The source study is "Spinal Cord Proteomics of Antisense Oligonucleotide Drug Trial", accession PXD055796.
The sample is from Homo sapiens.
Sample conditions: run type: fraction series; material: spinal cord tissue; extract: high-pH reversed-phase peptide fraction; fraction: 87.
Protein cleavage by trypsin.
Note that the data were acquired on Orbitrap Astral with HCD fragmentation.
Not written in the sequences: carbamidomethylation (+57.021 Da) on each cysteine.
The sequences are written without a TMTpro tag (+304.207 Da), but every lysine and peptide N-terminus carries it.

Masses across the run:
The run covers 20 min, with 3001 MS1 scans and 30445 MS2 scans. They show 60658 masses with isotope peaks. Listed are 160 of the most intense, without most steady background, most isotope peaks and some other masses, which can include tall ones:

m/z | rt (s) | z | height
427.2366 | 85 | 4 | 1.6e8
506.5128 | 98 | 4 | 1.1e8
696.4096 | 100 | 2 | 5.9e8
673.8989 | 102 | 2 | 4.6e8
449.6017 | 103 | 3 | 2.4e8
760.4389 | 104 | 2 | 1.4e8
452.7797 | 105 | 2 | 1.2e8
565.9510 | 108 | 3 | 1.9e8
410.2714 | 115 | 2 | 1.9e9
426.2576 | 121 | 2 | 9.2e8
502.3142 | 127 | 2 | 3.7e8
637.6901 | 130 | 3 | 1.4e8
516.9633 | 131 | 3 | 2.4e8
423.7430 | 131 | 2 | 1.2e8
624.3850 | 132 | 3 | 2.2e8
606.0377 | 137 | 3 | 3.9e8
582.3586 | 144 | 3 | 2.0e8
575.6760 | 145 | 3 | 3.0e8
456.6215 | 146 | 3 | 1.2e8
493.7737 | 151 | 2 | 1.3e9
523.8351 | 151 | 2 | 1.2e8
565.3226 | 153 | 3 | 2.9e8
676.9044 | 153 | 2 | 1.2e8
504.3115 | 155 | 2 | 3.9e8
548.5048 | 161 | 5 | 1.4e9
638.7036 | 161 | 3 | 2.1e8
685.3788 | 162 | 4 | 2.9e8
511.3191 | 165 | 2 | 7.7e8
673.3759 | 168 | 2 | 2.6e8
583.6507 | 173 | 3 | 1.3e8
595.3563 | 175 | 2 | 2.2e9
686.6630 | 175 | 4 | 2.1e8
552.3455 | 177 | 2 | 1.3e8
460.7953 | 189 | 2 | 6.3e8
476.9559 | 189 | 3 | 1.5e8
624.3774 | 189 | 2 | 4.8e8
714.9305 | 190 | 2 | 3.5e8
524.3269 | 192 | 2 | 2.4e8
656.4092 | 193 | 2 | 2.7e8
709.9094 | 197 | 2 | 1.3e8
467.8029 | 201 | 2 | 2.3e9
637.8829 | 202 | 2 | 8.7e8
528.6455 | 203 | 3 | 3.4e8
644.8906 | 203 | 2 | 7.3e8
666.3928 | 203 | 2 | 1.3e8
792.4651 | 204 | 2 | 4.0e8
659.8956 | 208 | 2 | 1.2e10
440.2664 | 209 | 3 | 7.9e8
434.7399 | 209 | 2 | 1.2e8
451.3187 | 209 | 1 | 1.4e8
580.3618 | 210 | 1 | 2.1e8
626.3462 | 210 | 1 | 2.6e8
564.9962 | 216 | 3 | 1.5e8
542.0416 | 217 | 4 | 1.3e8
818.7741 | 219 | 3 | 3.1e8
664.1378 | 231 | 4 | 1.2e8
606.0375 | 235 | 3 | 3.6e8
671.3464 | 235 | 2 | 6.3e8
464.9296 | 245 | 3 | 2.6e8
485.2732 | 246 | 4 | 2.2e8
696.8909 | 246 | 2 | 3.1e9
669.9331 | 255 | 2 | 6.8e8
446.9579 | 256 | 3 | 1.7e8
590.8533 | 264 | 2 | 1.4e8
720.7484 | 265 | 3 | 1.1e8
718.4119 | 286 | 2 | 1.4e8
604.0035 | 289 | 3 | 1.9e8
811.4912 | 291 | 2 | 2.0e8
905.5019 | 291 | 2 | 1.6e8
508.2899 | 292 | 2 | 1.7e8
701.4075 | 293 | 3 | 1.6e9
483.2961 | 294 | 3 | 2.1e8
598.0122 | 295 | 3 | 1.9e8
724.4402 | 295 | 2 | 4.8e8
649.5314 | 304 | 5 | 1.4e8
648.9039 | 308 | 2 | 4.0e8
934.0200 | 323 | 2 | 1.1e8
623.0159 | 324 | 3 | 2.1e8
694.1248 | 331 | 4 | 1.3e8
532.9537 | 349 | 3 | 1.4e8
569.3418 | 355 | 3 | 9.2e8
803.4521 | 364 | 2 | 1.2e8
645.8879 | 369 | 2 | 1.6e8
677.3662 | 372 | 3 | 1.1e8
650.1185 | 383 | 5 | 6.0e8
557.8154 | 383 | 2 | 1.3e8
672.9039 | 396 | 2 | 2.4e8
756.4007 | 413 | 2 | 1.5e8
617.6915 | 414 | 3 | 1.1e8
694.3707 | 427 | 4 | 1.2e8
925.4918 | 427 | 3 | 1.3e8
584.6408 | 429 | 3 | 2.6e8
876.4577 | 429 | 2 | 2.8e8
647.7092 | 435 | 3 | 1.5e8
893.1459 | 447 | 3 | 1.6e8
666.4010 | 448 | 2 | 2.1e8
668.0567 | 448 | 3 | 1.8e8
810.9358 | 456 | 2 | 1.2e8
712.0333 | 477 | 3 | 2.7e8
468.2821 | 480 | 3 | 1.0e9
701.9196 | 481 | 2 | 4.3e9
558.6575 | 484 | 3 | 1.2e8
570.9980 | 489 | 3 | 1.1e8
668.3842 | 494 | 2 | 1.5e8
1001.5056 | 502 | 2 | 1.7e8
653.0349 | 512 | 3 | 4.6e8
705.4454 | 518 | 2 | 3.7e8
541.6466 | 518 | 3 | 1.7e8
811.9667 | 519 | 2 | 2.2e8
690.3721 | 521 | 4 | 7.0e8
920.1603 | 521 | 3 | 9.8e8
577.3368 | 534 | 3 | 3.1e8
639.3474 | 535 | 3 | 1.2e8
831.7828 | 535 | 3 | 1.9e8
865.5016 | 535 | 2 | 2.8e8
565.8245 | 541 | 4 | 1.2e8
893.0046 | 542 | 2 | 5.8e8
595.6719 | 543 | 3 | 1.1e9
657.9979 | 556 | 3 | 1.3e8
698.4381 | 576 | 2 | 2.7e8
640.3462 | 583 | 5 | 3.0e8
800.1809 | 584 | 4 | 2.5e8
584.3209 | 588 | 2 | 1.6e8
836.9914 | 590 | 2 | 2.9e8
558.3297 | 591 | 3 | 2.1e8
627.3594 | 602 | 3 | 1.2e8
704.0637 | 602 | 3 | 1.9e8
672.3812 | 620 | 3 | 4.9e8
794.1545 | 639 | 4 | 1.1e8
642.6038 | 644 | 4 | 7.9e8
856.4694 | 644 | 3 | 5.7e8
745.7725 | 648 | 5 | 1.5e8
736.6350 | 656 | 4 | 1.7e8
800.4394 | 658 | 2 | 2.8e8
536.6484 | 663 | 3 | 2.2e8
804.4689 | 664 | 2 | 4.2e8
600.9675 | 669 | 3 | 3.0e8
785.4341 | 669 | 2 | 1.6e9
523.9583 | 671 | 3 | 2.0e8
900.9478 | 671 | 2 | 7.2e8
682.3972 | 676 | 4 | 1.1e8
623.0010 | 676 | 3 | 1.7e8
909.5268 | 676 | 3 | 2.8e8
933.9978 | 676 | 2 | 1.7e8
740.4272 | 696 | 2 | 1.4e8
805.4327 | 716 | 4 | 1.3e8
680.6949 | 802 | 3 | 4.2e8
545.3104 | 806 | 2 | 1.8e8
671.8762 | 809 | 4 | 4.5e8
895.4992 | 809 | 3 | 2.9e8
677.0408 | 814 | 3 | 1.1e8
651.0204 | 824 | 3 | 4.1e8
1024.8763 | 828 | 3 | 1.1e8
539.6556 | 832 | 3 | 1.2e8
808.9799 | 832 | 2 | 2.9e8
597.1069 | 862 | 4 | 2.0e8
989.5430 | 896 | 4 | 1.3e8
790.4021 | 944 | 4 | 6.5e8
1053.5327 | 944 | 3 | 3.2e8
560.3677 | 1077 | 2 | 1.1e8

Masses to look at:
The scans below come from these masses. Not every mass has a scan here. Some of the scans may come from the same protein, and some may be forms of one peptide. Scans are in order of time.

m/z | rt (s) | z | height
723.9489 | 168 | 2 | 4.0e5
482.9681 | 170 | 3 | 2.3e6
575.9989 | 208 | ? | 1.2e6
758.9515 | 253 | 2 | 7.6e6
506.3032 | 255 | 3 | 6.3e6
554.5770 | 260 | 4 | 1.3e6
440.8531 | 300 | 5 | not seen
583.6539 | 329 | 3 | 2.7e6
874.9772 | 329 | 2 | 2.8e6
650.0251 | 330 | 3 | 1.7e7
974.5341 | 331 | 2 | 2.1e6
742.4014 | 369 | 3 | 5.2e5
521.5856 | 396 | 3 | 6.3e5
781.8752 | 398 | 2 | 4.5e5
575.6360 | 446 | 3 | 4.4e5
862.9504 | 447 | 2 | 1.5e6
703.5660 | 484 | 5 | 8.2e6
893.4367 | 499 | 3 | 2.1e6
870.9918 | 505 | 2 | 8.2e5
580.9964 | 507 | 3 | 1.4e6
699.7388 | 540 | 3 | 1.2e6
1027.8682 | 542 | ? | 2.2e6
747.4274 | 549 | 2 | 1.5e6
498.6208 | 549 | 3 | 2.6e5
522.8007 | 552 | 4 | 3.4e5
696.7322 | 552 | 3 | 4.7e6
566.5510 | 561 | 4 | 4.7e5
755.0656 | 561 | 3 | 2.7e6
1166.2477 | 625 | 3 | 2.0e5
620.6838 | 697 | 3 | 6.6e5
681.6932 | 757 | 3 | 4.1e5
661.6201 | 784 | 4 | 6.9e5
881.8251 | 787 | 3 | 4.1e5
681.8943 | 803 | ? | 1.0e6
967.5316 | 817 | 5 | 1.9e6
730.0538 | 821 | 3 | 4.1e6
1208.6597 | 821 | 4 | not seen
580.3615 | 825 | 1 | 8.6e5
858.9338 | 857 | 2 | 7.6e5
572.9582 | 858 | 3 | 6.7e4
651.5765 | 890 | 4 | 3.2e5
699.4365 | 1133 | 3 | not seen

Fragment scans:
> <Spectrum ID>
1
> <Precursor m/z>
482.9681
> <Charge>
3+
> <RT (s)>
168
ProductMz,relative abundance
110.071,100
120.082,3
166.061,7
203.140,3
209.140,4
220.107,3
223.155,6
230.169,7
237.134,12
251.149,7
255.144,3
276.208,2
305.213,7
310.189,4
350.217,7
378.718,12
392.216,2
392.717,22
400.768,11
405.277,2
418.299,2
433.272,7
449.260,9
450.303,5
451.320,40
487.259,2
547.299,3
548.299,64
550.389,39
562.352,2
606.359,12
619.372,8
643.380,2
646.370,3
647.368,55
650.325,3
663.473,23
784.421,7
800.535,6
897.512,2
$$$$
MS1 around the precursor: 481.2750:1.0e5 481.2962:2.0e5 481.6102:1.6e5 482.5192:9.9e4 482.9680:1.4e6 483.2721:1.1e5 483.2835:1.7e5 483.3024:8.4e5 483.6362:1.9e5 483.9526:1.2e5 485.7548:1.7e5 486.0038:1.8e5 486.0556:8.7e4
What each peak is: 110.071: H immonium; 209.140: internal VH-CO; 223.155: internal HL-CO; 237.134: internal VH; 251.149: internal HL; 305.213: whole tag; 350.217: internal VHL; 392.717: b4++; 400.768: y4++; 405.277: a1; 433.272: b1; 449.260: b5++; 450.303: y5++; 451.320: y1; 548.299: b2; 550.389: y2; 619.372: a3; 647.368: b3; 663.473: y3; 784.421: b4; 800.535: y4; 897.512: b5
Assignment: QDVHLVK
Assignment confidence: very strong
Source protein: Ribosomal protein S6 kinase alpha-2 (RPS6KA2, Q15349)

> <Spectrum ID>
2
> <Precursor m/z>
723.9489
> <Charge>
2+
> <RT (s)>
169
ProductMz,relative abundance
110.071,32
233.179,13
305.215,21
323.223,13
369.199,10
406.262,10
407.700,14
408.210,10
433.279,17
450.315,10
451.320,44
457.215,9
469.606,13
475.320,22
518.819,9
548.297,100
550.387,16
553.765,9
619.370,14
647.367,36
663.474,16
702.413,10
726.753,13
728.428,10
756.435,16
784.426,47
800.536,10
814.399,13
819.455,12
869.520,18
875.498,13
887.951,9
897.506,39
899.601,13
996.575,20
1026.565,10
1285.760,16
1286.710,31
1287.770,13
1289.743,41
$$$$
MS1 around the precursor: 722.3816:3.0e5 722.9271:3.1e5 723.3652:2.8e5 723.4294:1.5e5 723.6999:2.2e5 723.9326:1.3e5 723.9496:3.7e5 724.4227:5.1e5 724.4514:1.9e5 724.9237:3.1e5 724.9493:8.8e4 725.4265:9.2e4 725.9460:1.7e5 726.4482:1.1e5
Same neutral mass as scan 1, in a different charge state and at about the same time. Shared peaks include that scan's b2, b3, b4, b5, y1, y2, y3 and y4.
What each peak is: 110.071: H immonium; 305.215: whole tag; 433.279: b1; 451.320: y1; 548.297: b2; 550.387: y2; 619.370: a3; 647.367: b3; 663.474: y3; 756.435: a4; 784.426: b4; 800.536: y4; 869.520: a5; 897.506: b5; 899.601: y5; 996.575: b6
Assignment: QDVHLVK
Assignment confidence: very strong
Source protein: Ribosomal protein S6 kinase alpha-2 (RPS6KA2, Q15349)

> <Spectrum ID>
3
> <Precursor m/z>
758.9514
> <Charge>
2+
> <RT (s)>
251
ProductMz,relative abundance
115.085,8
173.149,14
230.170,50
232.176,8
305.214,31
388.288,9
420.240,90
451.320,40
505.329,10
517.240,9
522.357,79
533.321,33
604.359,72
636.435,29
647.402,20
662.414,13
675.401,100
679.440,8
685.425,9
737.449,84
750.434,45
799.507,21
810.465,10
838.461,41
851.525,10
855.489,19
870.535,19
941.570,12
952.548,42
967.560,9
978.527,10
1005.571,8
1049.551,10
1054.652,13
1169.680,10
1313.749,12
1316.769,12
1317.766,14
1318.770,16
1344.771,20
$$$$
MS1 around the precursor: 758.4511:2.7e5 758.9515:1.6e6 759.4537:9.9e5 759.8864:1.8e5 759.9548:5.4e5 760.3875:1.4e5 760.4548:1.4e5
What each peak is: 305.214: whole tag; 420.240: b1; 451.320: y1; 505.329: a2; 522.357: y2; 533.321: b2; 604.359: b3; 647.402: a4; 662.414: y3-NH3; 675.401: b4; 679.440: y3; 750.434: p-NH3++; 810.465: a5; 838.461: b5; 967.560: y6-NH3; 978.527: b6-NH3; 1049.551: b7-NH3
Assignment: DIAAYR(+0.98)AK
Assignment confidence: strong
Source protein: High mobility group protein B1 (HMGB1, P09429) (or a close relative)

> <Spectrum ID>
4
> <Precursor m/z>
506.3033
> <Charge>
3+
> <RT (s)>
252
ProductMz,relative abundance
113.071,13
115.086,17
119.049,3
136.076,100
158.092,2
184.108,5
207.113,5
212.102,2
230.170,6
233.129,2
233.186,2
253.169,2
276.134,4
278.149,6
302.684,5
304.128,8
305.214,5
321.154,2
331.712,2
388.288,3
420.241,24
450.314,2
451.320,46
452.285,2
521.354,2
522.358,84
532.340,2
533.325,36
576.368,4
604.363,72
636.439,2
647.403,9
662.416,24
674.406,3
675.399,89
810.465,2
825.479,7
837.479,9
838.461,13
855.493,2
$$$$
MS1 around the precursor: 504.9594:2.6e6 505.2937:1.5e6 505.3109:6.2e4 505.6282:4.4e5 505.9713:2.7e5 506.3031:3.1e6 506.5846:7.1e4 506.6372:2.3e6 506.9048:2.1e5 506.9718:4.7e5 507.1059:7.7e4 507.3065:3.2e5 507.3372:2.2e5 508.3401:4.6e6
The same neutral mass as scan 3, in a different charge state and at about the same time. The peaks in common include scan 3's b1, b2, b3, b4, b5, y1 and y2.
What each peak is: 136.076: Y immonium; 253.169: y2-NH3++; 305.214: whole tag; 321.154: internal YR(+0.98); 331.712: y3-NH3++; 420.241: b1; 451.320: y1; 522.358: y2; 533.325: b2; 576.368: a3; 604.363: b3; 647.403: a4; 662.416: y3-NH3; 675.399: b4; 810.465: a5; 825.479: y4-NH3; 838.461: b5
Assignment: DIAAYR(+0.98)AK
Assignment confidence: strong
Source protein: High mobility group protein B1 (HMGB1, P09429) (or a close relative)

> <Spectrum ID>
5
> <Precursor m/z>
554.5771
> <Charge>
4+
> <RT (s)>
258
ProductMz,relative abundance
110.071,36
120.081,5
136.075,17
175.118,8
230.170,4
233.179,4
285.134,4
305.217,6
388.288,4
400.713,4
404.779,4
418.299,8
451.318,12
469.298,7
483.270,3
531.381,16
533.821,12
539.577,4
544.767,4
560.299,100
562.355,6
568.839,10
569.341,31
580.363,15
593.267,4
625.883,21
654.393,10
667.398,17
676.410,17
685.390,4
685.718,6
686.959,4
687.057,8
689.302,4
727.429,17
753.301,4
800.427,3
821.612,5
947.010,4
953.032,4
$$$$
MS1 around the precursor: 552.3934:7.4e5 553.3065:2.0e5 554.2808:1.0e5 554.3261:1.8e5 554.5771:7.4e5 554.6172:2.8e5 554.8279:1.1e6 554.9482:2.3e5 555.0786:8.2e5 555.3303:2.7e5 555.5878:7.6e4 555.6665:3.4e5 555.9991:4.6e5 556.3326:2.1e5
What each peak is: 110.071: H immonium; 120.081: F immonium; 285.134: internal HF; 404.779: b2++; 451.318: y1; 469.298: b3++; 483.270: y5++; 533.821: b4++; 562.355: y2-H2O; 569.341: b5++; 580.363: y2; 625.883: b6++; 667.398: b7-H2O++; 676.410: b7++; 727.429: y3
Assignment: AKEEAITHFEK
Assignment confidence: very strong
Source protein: E3 ubiquitin-protein ligase TRIM36 (TRIM36, Q9NQ86)

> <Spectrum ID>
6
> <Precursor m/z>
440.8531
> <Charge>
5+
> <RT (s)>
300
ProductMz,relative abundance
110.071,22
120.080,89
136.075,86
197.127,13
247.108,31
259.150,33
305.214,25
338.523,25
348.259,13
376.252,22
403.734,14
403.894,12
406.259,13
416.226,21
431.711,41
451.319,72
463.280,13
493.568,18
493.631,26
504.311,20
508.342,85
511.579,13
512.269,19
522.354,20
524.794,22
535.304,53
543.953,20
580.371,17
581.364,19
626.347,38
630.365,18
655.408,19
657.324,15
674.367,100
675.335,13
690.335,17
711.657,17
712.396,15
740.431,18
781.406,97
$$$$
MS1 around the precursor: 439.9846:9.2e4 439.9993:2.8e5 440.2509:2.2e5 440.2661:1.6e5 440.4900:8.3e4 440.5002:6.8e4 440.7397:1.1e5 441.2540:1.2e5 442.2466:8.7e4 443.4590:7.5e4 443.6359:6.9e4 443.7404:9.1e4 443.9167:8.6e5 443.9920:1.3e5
What each peak is: 110.071: H immonium; 305.214: whole tag; 403.734: b4++; 451.319: y1; 508.342: y2; 524.794: b6++; 674.367: b9++
Assignment: NLHHELELGVVM(+15.99)GK
Assignment confidence: strong
Source protein: Oxaloacetate tautomerase FAHD1, mitochondrial (FAHD1, Q6P587)

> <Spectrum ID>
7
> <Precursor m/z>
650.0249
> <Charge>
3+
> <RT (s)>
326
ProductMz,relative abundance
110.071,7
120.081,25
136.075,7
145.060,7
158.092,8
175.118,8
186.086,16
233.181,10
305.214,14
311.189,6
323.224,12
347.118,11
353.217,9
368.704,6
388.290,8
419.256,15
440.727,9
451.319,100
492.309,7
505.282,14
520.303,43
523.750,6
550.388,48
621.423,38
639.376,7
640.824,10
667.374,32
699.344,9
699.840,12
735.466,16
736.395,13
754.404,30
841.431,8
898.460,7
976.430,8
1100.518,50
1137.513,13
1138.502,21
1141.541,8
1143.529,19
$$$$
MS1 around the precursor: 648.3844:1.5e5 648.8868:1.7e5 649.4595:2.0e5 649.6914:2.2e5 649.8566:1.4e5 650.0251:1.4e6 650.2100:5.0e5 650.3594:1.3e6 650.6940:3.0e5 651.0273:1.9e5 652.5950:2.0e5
What each peak is: 120.081: F immonium; 145.060: internal SG; 158.092: internal NA-CO; 186.086: internal NA; 305.214: whole tag; 347.118: internal SGSD; 419.256: b1; 451.319: y1; 492.309: a2; 520.303: b2; 550.388: y2; 621.423: y3; 639.376: a3; 667.374: b3; 735.466: y4; 736.395: b4-H2O; 754.404: b4; 841.431: b5; 898.460: b6; 1100.518: b8
Assignment: NTFSSGSDLNAVK
Assignment confidence: very strong
Source protein: Ethylmalonyl-CoA decarboxylase (ECHDC1, Q9NTX5)

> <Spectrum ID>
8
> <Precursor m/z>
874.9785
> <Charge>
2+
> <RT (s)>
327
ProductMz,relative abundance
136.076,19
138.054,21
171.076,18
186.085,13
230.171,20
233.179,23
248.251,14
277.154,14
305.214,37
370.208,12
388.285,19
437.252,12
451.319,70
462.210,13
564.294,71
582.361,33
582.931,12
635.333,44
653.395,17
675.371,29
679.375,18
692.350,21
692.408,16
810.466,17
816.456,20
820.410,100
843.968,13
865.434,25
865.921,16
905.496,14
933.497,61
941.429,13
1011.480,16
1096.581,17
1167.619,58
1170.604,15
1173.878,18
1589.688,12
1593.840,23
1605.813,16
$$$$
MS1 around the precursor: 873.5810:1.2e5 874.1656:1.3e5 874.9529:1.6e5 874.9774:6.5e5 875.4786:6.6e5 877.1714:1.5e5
What each peak is: 136.076: Y immonium; 186.085: internal GQ; 277.154: internal LY; 305.214: whole tag; 370.208: internal AGQL; 451.319: y1; 564.294: b3; 582.361: y2; 635.333: b4; 653.395: y3; 692.350: b5; 816.456: y4; 820.410: b6; 905.496: a7; 933.497: b7; 1096.581: b8; 1167.619: b9
Assignment: GSDAGQLYAMK
Assignment confidence: very strong
Source protein: Ribosomal protein S6 kinase alpha-2 (RPS6KA2, Q15349)

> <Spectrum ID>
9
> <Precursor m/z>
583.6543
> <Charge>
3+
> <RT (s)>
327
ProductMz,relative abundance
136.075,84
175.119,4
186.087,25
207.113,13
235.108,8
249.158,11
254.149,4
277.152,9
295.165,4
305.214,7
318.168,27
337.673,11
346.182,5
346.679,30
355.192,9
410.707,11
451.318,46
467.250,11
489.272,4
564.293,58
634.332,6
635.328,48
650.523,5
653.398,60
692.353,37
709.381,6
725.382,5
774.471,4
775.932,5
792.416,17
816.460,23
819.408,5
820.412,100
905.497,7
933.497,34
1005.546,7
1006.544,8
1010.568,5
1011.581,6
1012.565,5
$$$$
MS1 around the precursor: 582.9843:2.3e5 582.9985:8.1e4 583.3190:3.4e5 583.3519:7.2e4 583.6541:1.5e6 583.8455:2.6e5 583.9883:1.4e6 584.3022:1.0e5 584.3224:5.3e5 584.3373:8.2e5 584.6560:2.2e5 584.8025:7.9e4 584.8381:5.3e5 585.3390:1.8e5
The same neutral mass as scan 8, in a different charge state and at about the same time. The peaks in common include that scan's b3, b4, b5, b6, b7, y1, y3 and y4.
What each peak is: 136.075: Y immonium; 186.087: internal GQ; 207.113: internal YA-CO; 235.108: internal YA; 249.158: internal LY-CO; 277.152: internal LY; 305.214: whole tag; 451.318: y1; 564.293: b3; 635.328: b4; 653.398: y3; 692.353: b5; 792.416: a6; 816.460: y4; 820.412: b6; 905.497: a7; 933.497: b7
Assignment: GSDAGQLYAMK
Assignment confidence: very strong
Source protein: Ribosomal protein S6 kinase alpha-2 (RPS6KA2, Q15349)

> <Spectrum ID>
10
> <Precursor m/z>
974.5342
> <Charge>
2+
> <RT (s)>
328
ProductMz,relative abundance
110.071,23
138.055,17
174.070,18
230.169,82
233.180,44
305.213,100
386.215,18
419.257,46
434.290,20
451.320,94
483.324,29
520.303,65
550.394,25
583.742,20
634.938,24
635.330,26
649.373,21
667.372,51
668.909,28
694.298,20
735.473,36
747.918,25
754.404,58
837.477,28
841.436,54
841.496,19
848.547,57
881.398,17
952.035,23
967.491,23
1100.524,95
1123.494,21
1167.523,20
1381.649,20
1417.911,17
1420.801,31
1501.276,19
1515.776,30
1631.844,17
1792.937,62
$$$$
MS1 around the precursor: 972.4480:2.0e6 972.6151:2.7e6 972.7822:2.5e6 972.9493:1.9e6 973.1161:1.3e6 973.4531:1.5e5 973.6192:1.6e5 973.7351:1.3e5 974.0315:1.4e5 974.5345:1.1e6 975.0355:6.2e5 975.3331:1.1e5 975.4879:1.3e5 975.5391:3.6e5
The same neutral mass as scan 7, in a different charge state and at about the same time. The peaks in common include scan 7's b2, b3, b4, b5, b8, y1, y2 and y4.
What each peak is: 305.213: whole tag; 419.257: b1; 434.290: y1-NH3; 451.320: y1; 520.303: b2; 550.394: y2; 649.373: b3-H2O; 667.372: b3; 735.473: y4; 754.404: b4; 841.436: b5; 848.547: y5; 967.491: b7-H2O; 1100.524: b8; 1381.649: b11-NH3
Assignment: NTFSSGSDLNAVK
Assignment confidence: very strong
Source protein: Ethylmalonyl-CoA decarboxylase (ECHDC1, Q9NTX5)

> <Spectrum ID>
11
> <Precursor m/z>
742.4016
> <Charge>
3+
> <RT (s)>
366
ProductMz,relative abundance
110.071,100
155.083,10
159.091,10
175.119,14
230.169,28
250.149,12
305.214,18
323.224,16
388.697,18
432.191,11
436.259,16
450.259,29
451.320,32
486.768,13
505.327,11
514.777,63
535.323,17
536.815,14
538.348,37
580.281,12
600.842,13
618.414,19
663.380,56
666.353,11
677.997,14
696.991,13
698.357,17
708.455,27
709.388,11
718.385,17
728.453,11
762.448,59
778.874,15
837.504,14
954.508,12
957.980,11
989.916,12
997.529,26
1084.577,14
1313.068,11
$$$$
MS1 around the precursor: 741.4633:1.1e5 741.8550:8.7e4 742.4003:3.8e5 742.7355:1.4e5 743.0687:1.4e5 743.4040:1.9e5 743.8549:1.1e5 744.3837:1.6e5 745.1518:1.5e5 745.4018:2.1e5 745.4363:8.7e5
What each peak is: 110.071: H immonium; 305.214: whole tag; 436.259: b1; 450.259: b5++; 451.320: y1; 514.777: b6++; 535.323: b2; 538.348: y2; 663.380: b3; 708.455: y4; 762.448: b4; 778.874: b11-H2O++; 837.504: y5; 997.529: y6; 1084.577: y7
Assignment: MVQVHELSCEGISK
Assignment confidence: very strong
Source protein: Protein transport protein Sec23B (SEC23B, Q15437)

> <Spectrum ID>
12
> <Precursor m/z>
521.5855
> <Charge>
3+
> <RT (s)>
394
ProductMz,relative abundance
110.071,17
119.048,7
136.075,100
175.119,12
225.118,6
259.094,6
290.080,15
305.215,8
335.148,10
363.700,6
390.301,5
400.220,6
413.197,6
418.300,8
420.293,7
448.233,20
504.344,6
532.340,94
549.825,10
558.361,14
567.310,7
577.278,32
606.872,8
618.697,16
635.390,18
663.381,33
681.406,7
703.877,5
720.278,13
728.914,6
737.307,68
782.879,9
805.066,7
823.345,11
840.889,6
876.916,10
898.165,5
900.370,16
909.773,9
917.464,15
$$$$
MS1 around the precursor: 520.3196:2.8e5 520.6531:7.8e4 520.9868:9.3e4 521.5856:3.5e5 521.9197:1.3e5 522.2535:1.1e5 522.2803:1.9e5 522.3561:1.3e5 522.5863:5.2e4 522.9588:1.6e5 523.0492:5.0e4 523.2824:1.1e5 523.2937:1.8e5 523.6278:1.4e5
What each peak is: 136.075: Y immonium; 175.119: y1; 290.080: internal CE; 305.215: whole tag; 335.148: y2; 390.301: a1; 418.300: b1; 448.233: y3; 504.344: a2; 532.340: b2; 577.278: y4; 635.390: a3; 663.381: b3; 720.278: y5-NH3; 737.307: y5; 900.370: y6
Assignment: INMYCELCR
Assignment confidence: very strong
Source protein: E3 ubiquitin-protein ligase TRIM36 (TRIM36, Q9NQ86)

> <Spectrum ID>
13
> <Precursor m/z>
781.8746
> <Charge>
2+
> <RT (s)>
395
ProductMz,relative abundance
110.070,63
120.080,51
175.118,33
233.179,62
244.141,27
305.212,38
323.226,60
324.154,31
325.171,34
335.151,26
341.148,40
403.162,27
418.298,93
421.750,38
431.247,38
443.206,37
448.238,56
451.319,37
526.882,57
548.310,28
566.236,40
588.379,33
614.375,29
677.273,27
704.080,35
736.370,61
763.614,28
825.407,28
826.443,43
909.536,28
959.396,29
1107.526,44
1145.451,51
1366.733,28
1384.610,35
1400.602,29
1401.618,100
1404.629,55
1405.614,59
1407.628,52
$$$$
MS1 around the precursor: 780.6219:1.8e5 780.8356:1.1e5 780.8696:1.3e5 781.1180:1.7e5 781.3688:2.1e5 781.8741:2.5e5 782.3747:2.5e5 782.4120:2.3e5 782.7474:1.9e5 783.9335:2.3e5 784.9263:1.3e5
The same neutral mass as scan 12, at another charge and at about the same time. The peaks in common include that scan's b1, y1, y2 and y3.
What each peak is: 175.118: y1; 305.212: whole tag; 335.151: y2; 418.298: b1; 448.238: y3; 826.443: b4; 1145.451: y8
Assignment: INMYCELCR
Assignment confidence: very strong
Source protein: E3 ubiquitin-protein ligase TRIM36 (TRIM36, Q9NQ86)

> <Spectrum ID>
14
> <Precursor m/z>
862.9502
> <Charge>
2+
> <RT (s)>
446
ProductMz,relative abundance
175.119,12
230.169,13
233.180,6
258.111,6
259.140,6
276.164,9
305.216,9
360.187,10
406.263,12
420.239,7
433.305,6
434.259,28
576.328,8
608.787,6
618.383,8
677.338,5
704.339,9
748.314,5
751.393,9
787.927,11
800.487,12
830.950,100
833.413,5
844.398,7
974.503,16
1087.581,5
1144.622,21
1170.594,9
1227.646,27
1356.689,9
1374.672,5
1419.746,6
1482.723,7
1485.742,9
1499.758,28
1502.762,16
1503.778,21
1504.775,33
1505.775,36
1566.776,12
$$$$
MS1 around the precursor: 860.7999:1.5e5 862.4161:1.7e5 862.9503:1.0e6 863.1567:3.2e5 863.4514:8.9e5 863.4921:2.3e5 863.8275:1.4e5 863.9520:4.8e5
What each peak is: 175.119: y1; 259.140: y2-NH3; 276.164: y2; 305.216: whole tag; 360.187: y3-NH3; 406.263: a1; 434.259: b1; 677.338: y6; 751.393: b4; 800.487: b5-CH4SO; 830.950: p-CH4SO++; 844.398: y8-NH3; 974.503: y9; 1087.581: y10; 1144.622: y11; 1227.646: y12-CH4SO
Assignment: EM(+15.99)GIIPSWGGTTR
Assignment confidence: very strong
Source protein: Ethylmalonyl-CoA decarboxylase (ECHDC1, Q9NTX5)

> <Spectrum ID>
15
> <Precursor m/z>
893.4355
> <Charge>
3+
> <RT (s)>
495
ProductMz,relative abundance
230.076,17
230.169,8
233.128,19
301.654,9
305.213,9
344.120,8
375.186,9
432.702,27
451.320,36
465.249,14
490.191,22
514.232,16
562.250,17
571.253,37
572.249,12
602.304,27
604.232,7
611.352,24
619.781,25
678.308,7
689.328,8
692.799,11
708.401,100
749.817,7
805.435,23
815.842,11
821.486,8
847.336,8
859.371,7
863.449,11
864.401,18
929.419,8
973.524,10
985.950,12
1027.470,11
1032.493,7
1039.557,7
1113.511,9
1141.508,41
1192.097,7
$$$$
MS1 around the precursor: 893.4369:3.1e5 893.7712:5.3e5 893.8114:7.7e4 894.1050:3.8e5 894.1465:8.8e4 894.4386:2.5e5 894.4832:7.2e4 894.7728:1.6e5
What each peak is: 230.076: internal ND; 301.654: b2++; 305.213: whole tag; 344.120: internal NDN; 375.186: b3++; 432.702: b4++; 451.320: y1; 465.249: b1; 490.191: internal DYNP; 514.232: b5++; 562.250: b6-H2O++; 571.253: b6++; 602.304: b2; 604.232: internal PYNDN; 611.352: y2; 619.781: b7++; 692.799: b8-NH3++; 708.401: y3; 749.817: b9-NH3++; 815.842: b10++; 821.486: y4; 864.401: b4; 929.419: b12++; 985.950: b13++; 1027.470: b5; 1113.511: a6; 1141.508: b6
Assignment: CHFDYNPYNDNLIPCK
Assignment confidence: very strong
Source protein: Protein PALS2 (PALS2, Q9NZW5)

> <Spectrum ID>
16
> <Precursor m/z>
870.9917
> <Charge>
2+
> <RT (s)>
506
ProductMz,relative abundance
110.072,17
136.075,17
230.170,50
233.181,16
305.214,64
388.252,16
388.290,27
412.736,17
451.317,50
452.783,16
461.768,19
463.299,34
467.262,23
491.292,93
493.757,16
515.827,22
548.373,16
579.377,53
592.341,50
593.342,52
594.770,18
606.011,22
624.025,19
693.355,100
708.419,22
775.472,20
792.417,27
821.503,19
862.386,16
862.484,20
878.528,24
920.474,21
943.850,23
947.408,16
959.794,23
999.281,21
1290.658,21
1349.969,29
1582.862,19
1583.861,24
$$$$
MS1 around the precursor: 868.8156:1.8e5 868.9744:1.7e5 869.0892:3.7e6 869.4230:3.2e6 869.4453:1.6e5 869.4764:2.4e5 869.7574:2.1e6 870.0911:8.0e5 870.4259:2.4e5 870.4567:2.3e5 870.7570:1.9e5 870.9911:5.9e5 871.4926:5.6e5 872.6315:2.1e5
What each peak is: 305.214: whole tag; 451.317: y1; 463.299: a1; 491.292: b1; 579.377: y3; 693.355: b3; 708.419: y4; 792.417: b4; 821.503: y5; 862.484: p-NH3++; 878.528: y6; 920.474: b6; 1290.658: b10
Assignment: WSDVAGLEGAK
Assignment confidence: very strong
Source protein: Vacuolar protein sorting-associated protein 4B (VPS4B, O75351)

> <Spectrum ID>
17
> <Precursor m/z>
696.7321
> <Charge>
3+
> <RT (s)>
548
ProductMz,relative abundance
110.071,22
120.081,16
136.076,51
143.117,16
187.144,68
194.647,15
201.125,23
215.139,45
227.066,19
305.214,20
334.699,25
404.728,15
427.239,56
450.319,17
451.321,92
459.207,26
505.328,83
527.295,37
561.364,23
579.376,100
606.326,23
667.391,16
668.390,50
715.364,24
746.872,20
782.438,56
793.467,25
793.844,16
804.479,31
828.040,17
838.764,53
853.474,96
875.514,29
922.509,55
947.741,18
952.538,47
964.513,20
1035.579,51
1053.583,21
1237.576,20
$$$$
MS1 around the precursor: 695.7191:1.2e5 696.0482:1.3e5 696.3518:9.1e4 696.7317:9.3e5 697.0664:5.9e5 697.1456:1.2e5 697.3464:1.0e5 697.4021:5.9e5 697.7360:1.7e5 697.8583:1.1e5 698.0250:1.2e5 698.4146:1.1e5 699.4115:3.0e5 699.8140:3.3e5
What each peak is: 136.076: Y immonium; 187.144: internal TI-CO; 201.125: internal VT; 215.139: internal TI; 305.214: whole tag; 451.321: y1; 459.207: internal TIED; 505.328: b2; 561.364: y2-H2O; 579.376: y2; 668.390: b3; 782.438: b4; 793.467: y4; 853.474: b5; 922.509: y5; 952.538: b6; 1035.579: b7-H2O; 1053.583: b7
Assignment: SLYNAVTIEDVQK
Assignment confidence: very strong
Source protein: Phosphoserine aminotransferase (PSAT1, Q9Y617)

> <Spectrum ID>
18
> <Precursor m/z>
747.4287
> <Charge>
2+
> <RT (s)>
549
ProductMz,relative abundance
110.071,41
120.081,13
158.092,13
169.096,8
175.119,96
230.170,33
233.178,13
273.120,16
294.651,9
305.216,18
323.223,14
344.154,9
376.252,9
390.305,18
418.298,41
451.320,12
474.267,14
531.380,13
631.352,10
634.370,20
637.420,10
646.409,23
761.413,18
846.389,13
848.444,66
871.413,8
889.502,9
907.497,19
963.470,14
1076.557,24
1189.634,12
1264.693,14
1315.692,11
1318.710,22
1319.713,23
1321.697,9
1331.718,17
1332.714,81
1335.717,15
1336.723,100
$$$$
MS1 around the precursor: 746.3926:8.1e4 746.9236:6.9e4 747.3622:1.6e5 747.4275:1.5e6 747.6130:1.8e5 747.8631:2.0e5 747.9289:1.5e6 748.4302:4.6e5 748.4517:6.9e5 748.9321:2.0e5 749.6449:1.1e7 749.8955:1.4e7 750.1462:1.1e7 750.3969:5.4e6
What each peak is: 158.092: y1-NH3; 175.119: y1; 273.120: y2-NH3; 305.216: whole tag; 344.154: y3-NH3; 390.305: a1; 418.298: b1; 474.267: y4; 531.380: b2; 646.409: b3; 761.413: y7; 848.444: y8; 889.502: b6-H2O; 907.497: b6; 963.470: y9; 1076.557: y10
Assignment: LLDSSSILADR
Assignment confidence: very strong
Source protein: Protein transport protein Sec23B (SEC23B, Q15437) (or a close relative)

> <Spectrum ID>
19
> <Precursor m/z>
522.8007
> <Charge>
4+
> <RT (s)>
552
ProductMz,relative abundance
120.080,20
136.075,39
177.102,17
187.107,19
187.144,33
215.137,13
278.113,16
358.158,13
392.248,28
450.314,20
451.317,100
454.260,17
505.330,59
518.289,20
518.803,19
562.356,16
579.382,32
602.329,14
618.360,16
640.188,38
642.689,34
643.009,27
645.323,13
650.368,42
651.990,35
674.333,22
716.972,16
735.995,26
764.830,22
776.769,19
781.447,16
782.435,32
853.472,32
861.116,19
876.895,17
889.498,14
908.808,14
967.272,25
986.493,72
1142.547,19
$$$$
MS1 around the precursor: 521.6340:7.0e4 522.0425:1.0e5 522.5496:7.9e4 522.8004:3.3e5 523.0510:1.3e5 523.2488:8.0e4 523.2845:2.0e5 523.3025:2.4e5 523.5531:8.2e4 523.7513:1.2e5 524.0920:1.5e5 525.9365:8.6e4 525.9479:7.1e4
The same neutral mass as scan 17, in a different charge state and at about the same time. Shared peaks include that scan's b2, b4, b5, y1 and y2.
What each peak is: 136.075: Y immonium; 358.158: internal IED; 392.248: b1; 451.317: y1; 505.330: b2; 562.356: y2-NH3; 579.382: y2; 618.360: y8++; 782.435: b4; 853.472: b5
Assignment: SLYNAVTIEDVQK
Assignment confidence: very strong
Source protein: Phosphoserine aminotransferase (PSAT1, Q9Y617)

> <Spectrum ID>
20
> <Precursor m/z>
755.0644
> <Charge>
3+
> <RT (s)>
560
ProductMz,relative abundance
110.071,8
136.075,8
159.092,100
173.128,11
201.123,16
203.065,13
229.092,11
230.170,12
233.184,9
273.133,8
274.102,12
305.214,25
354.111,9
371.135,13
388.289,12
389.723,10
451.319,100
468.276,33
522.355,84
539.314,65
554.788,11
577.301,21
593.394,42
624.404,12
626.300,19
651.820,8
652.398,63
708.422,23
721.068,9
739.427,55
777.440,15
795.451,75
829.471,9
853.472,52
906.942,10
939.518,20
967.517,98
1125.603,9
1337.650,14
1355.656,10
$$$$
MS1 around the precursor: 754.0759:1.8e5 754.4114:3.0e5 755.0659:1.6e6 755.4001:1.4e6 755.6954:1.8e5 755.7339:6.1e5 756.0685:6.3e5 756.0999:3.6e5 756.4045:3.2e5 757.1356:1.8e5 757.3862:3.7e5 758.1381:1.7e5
What each peak is: 136.075: Y immonium; 159.092: W immonium; 173.128: internal LS-CO; 201.123: internal LS; 203.065: internal DS; 229.092: internal GGN; 274.102: internal SDA; 305.214: whole tag; 451.319: y1; 468.276: b1; 522.355: y2; 539.314: b2; 593.394: y3; 624.404: a3; 652.398: b3; 708.422: y4; 739.427: b4; 777.440: y5-H2O; 795.451: y5; 853.472: b6; 939.518: a7; 967.517: b7; 1337.650: b10-H2O; 1355.656: b10
Assignment: YALSGGNWDSISDAAK
Assignment confidence: very strong
Source protein: Ribosomal protein S6 kinase alpha-2 (RPS6KA2, Q15349)

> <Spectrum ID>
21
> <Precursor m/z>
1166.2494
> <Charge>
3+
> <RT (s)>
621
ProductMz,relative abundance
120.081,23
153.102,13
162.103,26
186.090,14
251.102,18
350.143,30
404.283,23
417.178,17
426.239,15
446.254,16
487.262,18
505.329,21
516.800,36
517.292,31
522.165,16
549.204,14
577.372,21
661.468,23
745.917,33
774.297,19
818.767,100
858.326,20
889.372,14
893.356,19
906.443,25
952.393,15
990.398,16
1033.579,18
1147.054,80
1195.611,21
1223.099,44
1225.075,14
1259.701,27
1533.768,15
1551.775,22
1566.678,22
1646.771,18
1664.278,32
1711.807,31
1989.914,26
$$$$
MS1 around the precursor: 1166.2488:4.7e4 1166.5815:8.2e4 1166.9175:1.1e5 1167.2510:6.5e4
What each peak is: 120.081: F immonium; 487.262: y5; 505.329: b2; 745.917: b12-H2O++; 906.443: y9-NH3; 1033.579: b8; 1533.768: y16-NH3
Assignment: TVAISDAAQLPHDYCTTPGGTLFSTTPGGTR
Assignment confidence: weak
Source protein: Eukaryotic translation initiation factor 4E-binding protein 2 (EIF4EBP2, Q13542), if the peptide is right

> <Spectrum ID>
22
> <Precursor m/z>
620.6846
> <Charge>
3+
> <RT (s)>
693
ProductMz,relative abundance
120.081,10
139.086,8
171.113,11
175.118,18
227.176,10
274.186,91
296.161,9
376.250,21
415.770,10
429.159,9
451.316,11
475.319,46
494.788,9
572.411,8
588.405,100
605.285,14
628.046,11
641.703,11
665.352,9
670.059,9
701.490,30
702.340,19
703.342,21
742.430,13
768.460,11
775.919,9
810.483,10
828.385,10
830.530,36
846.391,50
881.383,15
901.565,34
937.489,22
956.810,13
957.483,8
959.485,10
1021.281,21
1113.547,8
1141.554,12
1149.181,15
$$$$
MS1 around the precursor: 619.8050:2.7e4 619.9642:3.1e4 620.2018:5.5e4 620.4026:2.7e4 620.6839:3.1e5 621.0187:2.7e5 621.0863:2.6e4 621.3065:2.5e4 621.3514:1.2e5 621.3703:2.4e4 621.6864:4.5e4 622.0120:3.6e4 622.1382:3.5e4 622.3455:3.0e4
What each peak is: 171.113: internal LG; 175.118: y1; 227.176: internal LL; 274.186: y2; 376.250: b1; 429.159: internal PSED; 475.319: b2; 588.405: b3; 605.285: y5; 701.490: b4; 702.340: y6; 828.385: y8-H2O; 830.530: b5; 846.391: y8; 901.565: b6; 959.485: y9; 1141.554: y11-H2O
Assignment: AVLLEALGSPSEDVR
Assignment confidence: very strong
Source protein: Cullin-associated NEDD8-dissociated protein 2 (CAND2, O75155)

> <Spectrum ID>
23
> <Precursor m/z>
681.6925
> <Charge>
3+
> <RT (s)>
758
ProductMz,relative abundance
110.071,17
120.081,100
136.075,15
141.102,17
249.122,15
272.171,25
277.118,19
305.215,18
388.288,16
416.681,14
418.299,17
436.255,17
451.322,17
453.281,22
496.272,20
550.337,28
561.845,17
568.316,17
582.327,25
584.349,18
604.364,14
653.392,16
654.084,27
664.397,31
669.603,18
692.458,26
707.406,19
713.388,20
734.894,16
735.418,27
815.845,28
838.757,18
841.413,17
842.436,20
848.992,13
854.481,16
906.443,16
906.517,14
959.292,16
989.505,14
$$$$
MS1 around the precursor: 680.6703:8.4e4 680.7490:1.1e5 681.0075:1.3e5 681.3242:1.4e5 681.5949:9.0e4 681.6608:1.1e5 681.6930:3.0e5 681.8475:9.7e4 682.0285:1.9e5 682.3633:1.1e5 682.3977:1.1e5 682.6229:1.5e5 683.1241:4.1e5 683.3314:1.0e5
What each peak is: 120.081: F immonium; 272.171: y2; 305.215: whole tag; 436.255: b1; 584.349: y5; 713.388: y6; 735.418: b4; 842.436: y7; 989.505: y8
Assignment: MR(+0.98)AAFTAFEEAQLPR
Assignment confidence: strong
Source protein: Coiled-coil domain-containing protein 124 (CCDC124, Q96CT7)

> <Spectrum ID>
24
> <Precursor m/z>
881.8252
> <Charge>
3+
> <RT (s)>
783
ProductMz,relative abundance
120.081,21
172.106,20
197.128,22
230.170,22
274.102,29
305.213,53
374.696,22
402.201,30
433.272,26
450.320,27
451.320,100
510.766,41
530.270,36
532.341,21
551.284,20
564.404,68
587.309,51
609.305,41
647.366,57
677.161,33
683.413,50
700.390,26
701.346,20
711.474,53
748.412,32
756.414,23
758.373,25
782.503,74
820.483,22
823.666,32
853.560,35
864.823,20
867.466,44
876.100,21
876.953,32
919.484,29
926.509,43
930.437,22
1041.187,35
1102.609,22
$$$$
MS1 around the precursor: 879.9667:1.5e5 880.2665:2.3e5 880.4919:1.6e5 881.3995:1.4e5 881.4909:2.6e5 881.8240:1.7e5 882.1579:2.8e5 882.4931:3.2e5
What each peak is: 120.081: F immonium; 274.102: internal DTG; 305.213: whole tag; 433.272: b1; 451.320: y1; 532.341: b2; 564.404: y2; 609.305: b9-NH3++; 647.366: b3; 711.474: y3; 748.412: b4; 782.503: y4; 853.560: y5; 919.484: b6
Assignment: QVDTGNTGR(+0.98)VLASDAAAFLK
Assignment confidence: moderate
Competing matches: QVDTGNTGRVLASDAAAFLK via the M+1 peak, very weak
Source protein: Epidermal growth factor receptor substrate 15 (EPS15, P42566), if the peptide is right

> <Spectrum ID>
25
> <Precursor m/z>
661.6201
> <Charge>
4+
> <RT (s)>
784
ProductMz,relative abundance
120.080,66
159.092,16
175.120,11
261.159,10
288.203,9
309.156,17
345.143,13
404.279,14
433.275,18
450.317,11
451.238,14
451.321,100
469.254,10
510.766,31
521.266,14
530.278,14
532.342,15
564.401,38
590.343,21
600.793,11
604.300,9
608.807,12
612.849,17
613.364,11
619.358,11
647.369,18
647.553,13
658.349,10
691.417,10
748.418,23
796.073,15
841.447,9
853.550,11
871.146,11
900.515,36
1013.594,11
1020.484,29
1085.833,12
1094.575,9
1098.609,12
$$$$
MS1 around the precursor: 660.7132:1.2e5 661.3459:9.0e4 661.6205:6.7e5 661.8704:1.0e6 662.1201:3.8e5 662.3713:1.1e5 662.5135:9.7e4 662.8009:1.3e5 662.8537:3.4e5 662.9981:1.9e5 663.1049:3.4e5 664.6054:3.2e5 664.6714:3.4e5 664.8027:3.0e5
What each peak is: 120.080: F immonium; 261.159: internal FL; 345.143: internal ASDA; 433.275: b1; 451.321: y1; 532.342: b2; 564.401: y2; 590.343: y9-H2O++; 647.369: b3; 658.349: b10-H2O++; 748.418: b4; 853.550: y5
Assignment: QVDTGN(+0.98)TGRVLASDAAAFLK
Assignment confidence: moderate
Source protein: Epidermal growth factor receptor substrate 15 (EPS15, P42566), if the peptide is right

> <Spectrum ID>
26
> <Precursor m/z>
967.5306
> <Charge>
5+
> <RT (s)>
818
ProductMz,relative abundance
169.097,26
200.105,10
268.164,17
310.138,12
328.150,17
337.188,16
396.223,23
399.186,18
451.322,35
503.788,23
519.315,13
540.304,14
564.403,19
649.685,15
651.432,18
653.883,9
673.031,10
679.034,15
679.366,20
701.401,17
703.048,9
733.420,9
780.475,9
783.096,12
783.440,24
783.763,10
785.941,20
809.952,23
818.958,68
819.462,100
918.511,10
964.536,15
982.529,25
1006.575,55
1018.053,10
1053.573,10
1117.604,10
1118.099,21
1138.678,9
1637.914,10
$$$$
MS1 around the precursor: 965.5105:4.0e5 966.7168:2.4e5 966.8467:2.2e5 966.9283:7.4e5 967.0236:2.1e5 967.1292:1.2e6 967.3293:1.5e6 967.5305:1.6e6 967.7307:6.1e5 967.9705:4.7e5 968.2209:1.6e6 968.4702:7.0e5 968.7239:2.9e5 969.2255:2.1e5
What each peak is: 169.097: internal PA; 200.105: internal AQ; 268.164: internal VPA; 310.138: internal PTE-H2O; 328.150: internal PTE; 337.188: internal PAPA; 396.223: internal PAVQ; 399.186: internal APTE; 451.322: y1; 503.788: y6++; 519.315: b4++; 564.403: y2; 651.432: y3; 653.883: b7++; 701.401: y10++; 780.475: y4; 783.440: b10++; 809.952: b11-H2O++; 818.958: b11++; 819.462: b11++ isotope; 982.529: b14++; 1006.575: y6; 1018.053: b15++; 1053.573: b16++; 1117.604: b17++; 1118.099: b17++ isotope; 1138.678: b5
Assignment: QKGDTPASATAPTEAAQIISAAGDTLSVPAPAVQPEESLK via the M+3 peak
Assignment confidence: strong
Source protein: MICOS complex subunit MIC60 (IMMT, Q16891)

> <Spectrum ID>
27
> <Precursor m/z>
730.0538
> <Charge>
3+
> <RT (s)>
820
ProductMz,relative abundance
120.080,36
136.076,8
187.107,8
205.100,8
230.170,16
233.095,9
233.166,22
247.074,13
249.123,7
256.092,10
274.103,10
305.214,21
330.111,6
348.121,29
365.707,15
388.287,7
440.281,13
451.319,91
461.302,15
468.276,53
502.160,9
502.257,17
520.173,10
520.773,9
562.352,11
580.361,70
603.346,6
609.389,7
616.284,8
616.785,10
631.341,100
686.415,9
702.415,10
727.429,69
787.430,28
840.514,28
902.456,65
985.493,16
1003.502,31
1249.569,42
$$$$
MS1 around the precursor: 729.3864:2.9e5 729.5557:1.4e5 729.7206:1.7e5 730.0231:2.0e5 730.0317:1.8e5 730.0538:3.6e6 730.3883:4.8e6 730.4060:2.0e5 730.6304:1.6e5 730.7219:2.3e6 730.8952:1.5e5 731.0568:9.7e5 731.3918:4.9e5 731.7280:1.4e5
What each peak is: 120.080: F immonium; 136.076: Y immonium; 205.100: internal TM-CO; 233.095: internal TM; 247.074: internal MD; 256.092: internal GDT-H2O; 274.103: internal GDT; 305.214: whole tag; 330.111: internal DTM-H2O; 348.121: internal DTM; 440.281: a1; 451.319: y1; 468.276: b1; 562.352: y2-H2O; 580.361: y2; 603.346: a2; 631.341: b2; 702.415: a3; 727.429: y3; 787.430: b4; 840.514: y4; 902.456: b5; 985.493: b6-H2O; 1003.502: b6; 1249.569: b8
Assignment: YYVGDTMDVLFEK
Assignment confidence: very strong
Source protein: 3-hydroxyanthranilate 3,4-dioxygenase (HAAO, P46952)

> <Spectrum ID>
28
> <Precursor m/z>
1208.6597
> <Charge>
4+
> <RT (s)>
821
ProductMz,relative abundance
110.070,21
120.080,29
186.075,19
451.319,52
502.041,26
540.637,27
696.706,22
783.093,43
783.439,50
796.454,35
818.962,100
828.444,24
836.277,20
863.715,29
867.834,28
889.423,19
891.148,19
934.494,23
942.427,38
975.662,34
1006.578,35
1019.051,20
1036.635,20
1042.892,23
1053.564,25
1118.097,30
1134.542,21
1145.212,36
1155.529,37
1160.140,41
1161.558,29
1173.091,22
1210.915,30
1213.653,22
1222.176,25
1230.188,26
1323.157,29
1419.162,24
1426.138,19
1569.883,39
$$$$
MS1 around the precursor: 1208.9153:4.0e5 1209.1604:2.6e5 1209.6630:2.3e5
What each peak is: 451.319: y1; 783.439: b10++; 818.962: b11++; 1006.578: y6; 1053.564: b16++; 1222.176: b19-NH3++; 1569.883: y12
Assignment: QKGDTPASATAPTEAAQIISAAGDTLSVPAPAVQPEESLK via the M+1 peak
Assignment confidence: weak
Source protein: MICOS complex subunit MIC60 (IMMT, Q16891), if the peptide is right

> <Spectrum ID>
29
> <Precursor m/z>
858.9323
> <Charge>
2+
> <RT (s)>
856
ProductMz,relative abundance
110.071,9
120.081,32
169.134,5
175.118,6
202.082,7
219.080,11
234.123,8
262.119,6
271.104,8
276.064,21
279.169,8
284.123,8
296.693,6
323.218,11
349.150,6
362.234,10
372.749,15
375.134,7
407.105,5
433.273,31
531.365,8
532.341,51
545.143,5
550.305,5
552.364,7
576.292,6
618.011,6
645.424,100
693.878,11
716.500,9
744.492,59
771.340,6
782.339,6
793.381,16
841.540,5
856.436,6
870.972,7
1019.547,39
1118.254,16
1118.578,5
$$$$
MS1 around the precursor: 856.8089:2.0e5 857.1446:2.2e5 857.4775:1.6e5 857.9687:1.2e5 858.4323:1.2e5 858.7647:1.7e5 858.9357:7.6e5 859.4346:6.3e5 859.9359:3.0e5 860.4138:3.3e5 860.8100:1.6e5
What each peak is: 120.081: F immonium; 202.082: internal SN; 219.080: internal MS; 234.123: internal NF-CO; 262.119: internal NF; 276.064: internal CD; 279.169: y2; 349.150: internal SNF; 362.234: b1; 375.134: internal VCD; 407.105: internal CDM; 433.273: b2; 532.341: b3; 645.424: b4; 716.500: a5; 744.492: b5; 1019.547: b7
Assignment: GAVLVCDMSSNFL
Assignment confidence: very strong
Source protein: Phosphoserine aminotransferase (PSAT1, Q9Y617)

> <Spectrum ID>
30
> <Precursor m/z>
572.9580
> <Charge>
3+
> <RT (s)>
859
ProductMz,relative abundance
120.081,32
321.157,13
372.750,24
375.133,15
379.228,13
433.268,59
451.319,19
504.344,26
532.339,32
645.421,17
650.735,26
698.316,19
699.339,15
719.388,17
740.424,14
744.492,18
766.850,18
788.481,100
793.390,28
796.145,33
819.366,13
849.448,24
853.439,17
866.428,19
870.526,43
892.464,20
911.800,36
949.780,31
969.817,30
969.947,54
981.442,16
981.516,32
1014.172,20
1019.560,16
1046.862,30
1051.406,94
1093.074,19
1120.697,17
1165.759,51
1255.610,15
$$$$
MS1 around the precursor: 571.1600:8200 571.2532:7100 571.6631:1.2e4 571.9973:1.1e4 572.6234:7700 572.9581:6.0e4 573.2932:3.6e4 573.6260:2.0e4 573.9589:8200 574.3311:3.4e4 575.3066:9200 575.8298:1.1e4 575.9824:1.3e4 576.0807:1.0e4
Same neutral mass as scan 29, at another charge and at about the same time. Recurring here: that scan's b2, b3, b4, b5 and b7.
What each peak is: 120.081: F immonium; 433.268: b2; 504.344: a3; 532.339: b3; 645.421: b4; 698.316: y6; 744.492: b5; 1019.560: b7
Assignment: GAVLVCDMSSNFL
Assignment confidence: moderate
Source protein: Phosphoserine aminotransferase (PSAT1, Q9Y617), if the peptide is right

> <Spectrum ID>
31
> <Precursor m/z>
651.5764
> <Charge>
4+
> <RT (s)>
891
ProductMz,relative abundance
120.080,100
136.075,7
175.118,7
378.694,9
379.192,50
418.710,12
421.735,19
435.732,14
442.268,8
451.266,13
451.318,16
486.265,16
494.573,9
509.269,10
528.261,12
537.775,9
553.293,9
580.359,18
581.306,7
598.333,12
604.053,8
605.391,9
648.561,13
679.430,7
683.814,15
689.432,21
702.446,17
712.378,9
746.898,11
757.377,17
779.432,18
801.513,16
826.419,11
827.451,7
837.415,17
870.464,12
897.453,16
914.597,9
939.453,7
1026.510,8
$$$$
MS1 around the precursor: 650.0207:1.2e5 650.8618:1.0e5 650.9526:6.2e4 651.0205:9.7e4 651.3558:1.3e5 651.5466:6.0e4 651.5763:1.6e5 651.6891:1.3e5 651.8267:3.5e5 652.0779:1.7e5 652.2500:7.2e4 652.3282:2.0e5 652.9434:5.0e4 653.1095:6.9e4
What each peak is: 120.080: F immonium; 136.075: Y immonium; 175.118: y1; 379.192: b4++; 435.732: b5++; 442.268: b1; 451.266: y3; 509.269: b6++; 537.775: b7++; 581.306: y4-NH3; 598.333: y4; 712.378: y5; 757.377: b4; 826.419: y6; 870.464: b5; 897.453: y7; 1026.510: y8
Assignment: HAEDIFGELFNEANNFYIR
Assignment confidence: very strong
Source protein: Actin-binding protein WASF3 (WASF3, Q9UPY6)

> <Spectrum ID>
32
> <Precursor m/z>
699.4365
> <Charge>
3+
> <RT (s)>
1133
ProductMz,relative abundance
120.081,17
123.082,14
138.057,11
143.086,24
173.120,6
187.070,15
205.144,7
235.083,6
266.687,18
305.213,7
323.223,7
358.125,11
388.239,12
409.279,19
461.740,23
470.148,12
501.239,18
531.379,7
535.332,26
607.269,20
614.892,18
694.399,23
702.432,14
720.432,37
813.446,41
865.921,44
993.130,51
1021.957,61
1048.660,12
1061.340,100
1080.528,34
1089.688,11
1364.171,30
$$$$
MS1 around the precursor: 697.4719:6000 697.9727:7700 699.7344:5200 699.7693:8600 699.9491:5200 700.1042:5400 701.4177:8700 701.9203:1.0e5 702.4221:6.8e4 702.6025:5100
What each peak is: nothing assigned
Assignment: unknown

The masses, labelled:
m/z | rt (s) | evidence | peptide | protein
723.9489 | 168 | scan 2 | QDVHLVK | RPS6KA2
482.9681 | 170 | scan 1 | QDVHLVK | RPS6KA2
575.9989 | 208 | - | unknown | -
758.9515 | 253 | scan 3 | DIAAYR(+0.98)AK | HMGB1 (or a close relative)
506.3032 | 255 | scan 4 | DIAAYR(+0.98)AK | HMGB1 (or a close relative)
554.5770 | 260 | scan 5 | AKEEAITHFEK | TRIM36
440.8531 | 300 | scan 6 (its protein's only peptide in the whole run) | NLHHELELGVVM(+15.99)GK | FAHD1 (rests on one peptide)
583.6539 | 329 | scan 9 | GSDAGQLYAMK | RPS6KA2
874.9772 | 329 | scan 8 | GSDAGQLYAMK | RPS6KA2
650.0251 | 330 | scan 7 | NTFSSGSDLNAVK | ECHDC1
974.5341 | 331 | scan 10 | NTFSSGSDLNAVK | ECHDC1
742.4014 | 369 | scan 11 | MVQVHELSCEGISK | SEC23B
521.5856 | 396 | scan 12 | INMYCELCR | TRIM36
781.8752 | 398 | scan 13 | INMYCELCR | TRIM36
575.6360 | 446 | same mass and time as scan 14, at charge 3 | EM(+15.99)GIIPSWGGTTR | ECHDC1
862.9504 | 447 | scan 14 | EM(+15.99)GIIPSWGGTTR | ECHDC1
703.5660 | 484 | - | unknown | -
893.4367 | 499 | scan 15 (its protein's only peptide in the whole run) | CHFDYNPYNDNLIPCK | PALS2 (rests on one peptide)
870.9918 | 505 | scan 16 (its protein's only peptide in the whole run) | WSDVAGLEGAK | VPS4B (rests on one peptide)
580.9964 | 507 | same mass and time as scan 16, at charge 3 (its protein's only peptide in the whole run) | WSDVAGLEGAK | VPS4B (rests on one peptide)
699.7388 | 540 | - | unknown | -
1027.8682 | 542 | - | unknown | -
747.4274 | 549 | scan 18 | LLDSSSILADR | SEC23B (or a close relative)
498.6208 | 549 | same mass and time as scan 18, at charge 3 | LLDSSSILADR | SEC23B (or a close relative)
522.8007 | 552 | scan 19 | SLYNAVTIEDVQK | PSAT1
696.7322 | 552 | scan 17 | SLYNAVTIEDVQK | PSAT1
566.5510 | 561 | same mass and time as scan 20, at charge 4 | YALSGGNWDSISDAAK | RPS6KA2
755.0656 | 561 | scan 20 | YALSGGNWDSISDAAK | RPS6KA2
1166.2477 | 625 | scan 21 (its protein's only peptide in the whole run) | TVAISDAAQLPHDYCTTPGGTLFSTTPGGTR (uncertain) | EIF4EBP2, if the peptide is right (rests on one peptide)
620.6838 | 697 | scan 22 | AVLLEALGSPSEDVR | CAND2
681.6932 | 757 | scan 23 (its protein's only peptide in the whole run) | MR(+0.98)AAFTAFEEAQLPR | CCDC124 (rests on one peptide)
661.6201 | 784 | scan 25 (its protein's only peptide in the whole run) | QVDTGN(+0.98)TGRVLASDAAAFLK (uncertain) | EPS15, if the peptide is right (rests on one peptide)
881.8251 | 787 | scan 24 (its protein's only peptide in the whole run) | QVDTGNTGR(+0.98)VLASDAAAFLK (uncertain) | EPS15, if the peptide is right (rests on one peptide)
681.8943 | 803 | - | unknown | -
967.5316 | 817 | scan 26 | QKGDTPASATAPTEAAQIISAAGDTLSVPAPAVQPEESLK via the M+3 peak | IMMT
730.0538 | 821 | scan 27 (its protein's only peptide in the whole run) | YYVGDTMDVLFEK | HAAO (rests on one peptide)
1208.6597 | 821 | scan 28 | QKGDTPASATAPTEAAQIISAAGDTLSVPAPAVQPEESLK via the M+1 peak (uncertain) | IMMT, if the peptide is right
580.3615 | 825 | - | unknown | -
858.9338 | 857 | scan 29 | GAVLVCDMSSNFL | PSAT1
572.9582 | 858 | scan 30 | GAVLVCDMSSNFL (uncertain) | PSAT1, if the peptide is right
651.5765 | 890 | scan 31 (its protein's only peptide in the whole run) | HAEDIFGELFNEANNFYIR | WASF3 (rests on one peptide)
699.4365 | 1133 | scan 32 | unknown | -

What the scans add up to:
- Scans 1, 2, 8, 9 and 20: 3 peptides of Ribosomal protein S6 kinase alpha-2 (RPS6KA2, Q15349). These scans cover residues 81-91, 631-646 and 686-692 of its 733 residues.
- Scans 5, 12 and 13: 2 peptides of E3 ubiquitin-protein ligase TRIM36 (TRIM36, Q9NQ86). These scans cover residues 220-228 and 295-305 of its 728 residues.
- Scans 7, 10 and 14: 2 peptides of Ethylmalonyl-CoA decarboxylase (ECHDC1, Q9NTX5). These scans cover residues 109-121 and 186-198 of its 307 residues.
- Scans 11 and 18: 2 peptides of Protein transport protein Sec23B (SEC23B, Q15437). These scans cover residues 172-185 and 638-648 of its 767 residues. 1 of the peptides could also come from a close relative.
- Scans 17, 19 and 29: 2 peptides of Phosphoserine aminotransferase (PSAT1, Q9Y617). These scans cover residues 170-182 and 344-356 of its 370 residues. Scan 30 may belong here too.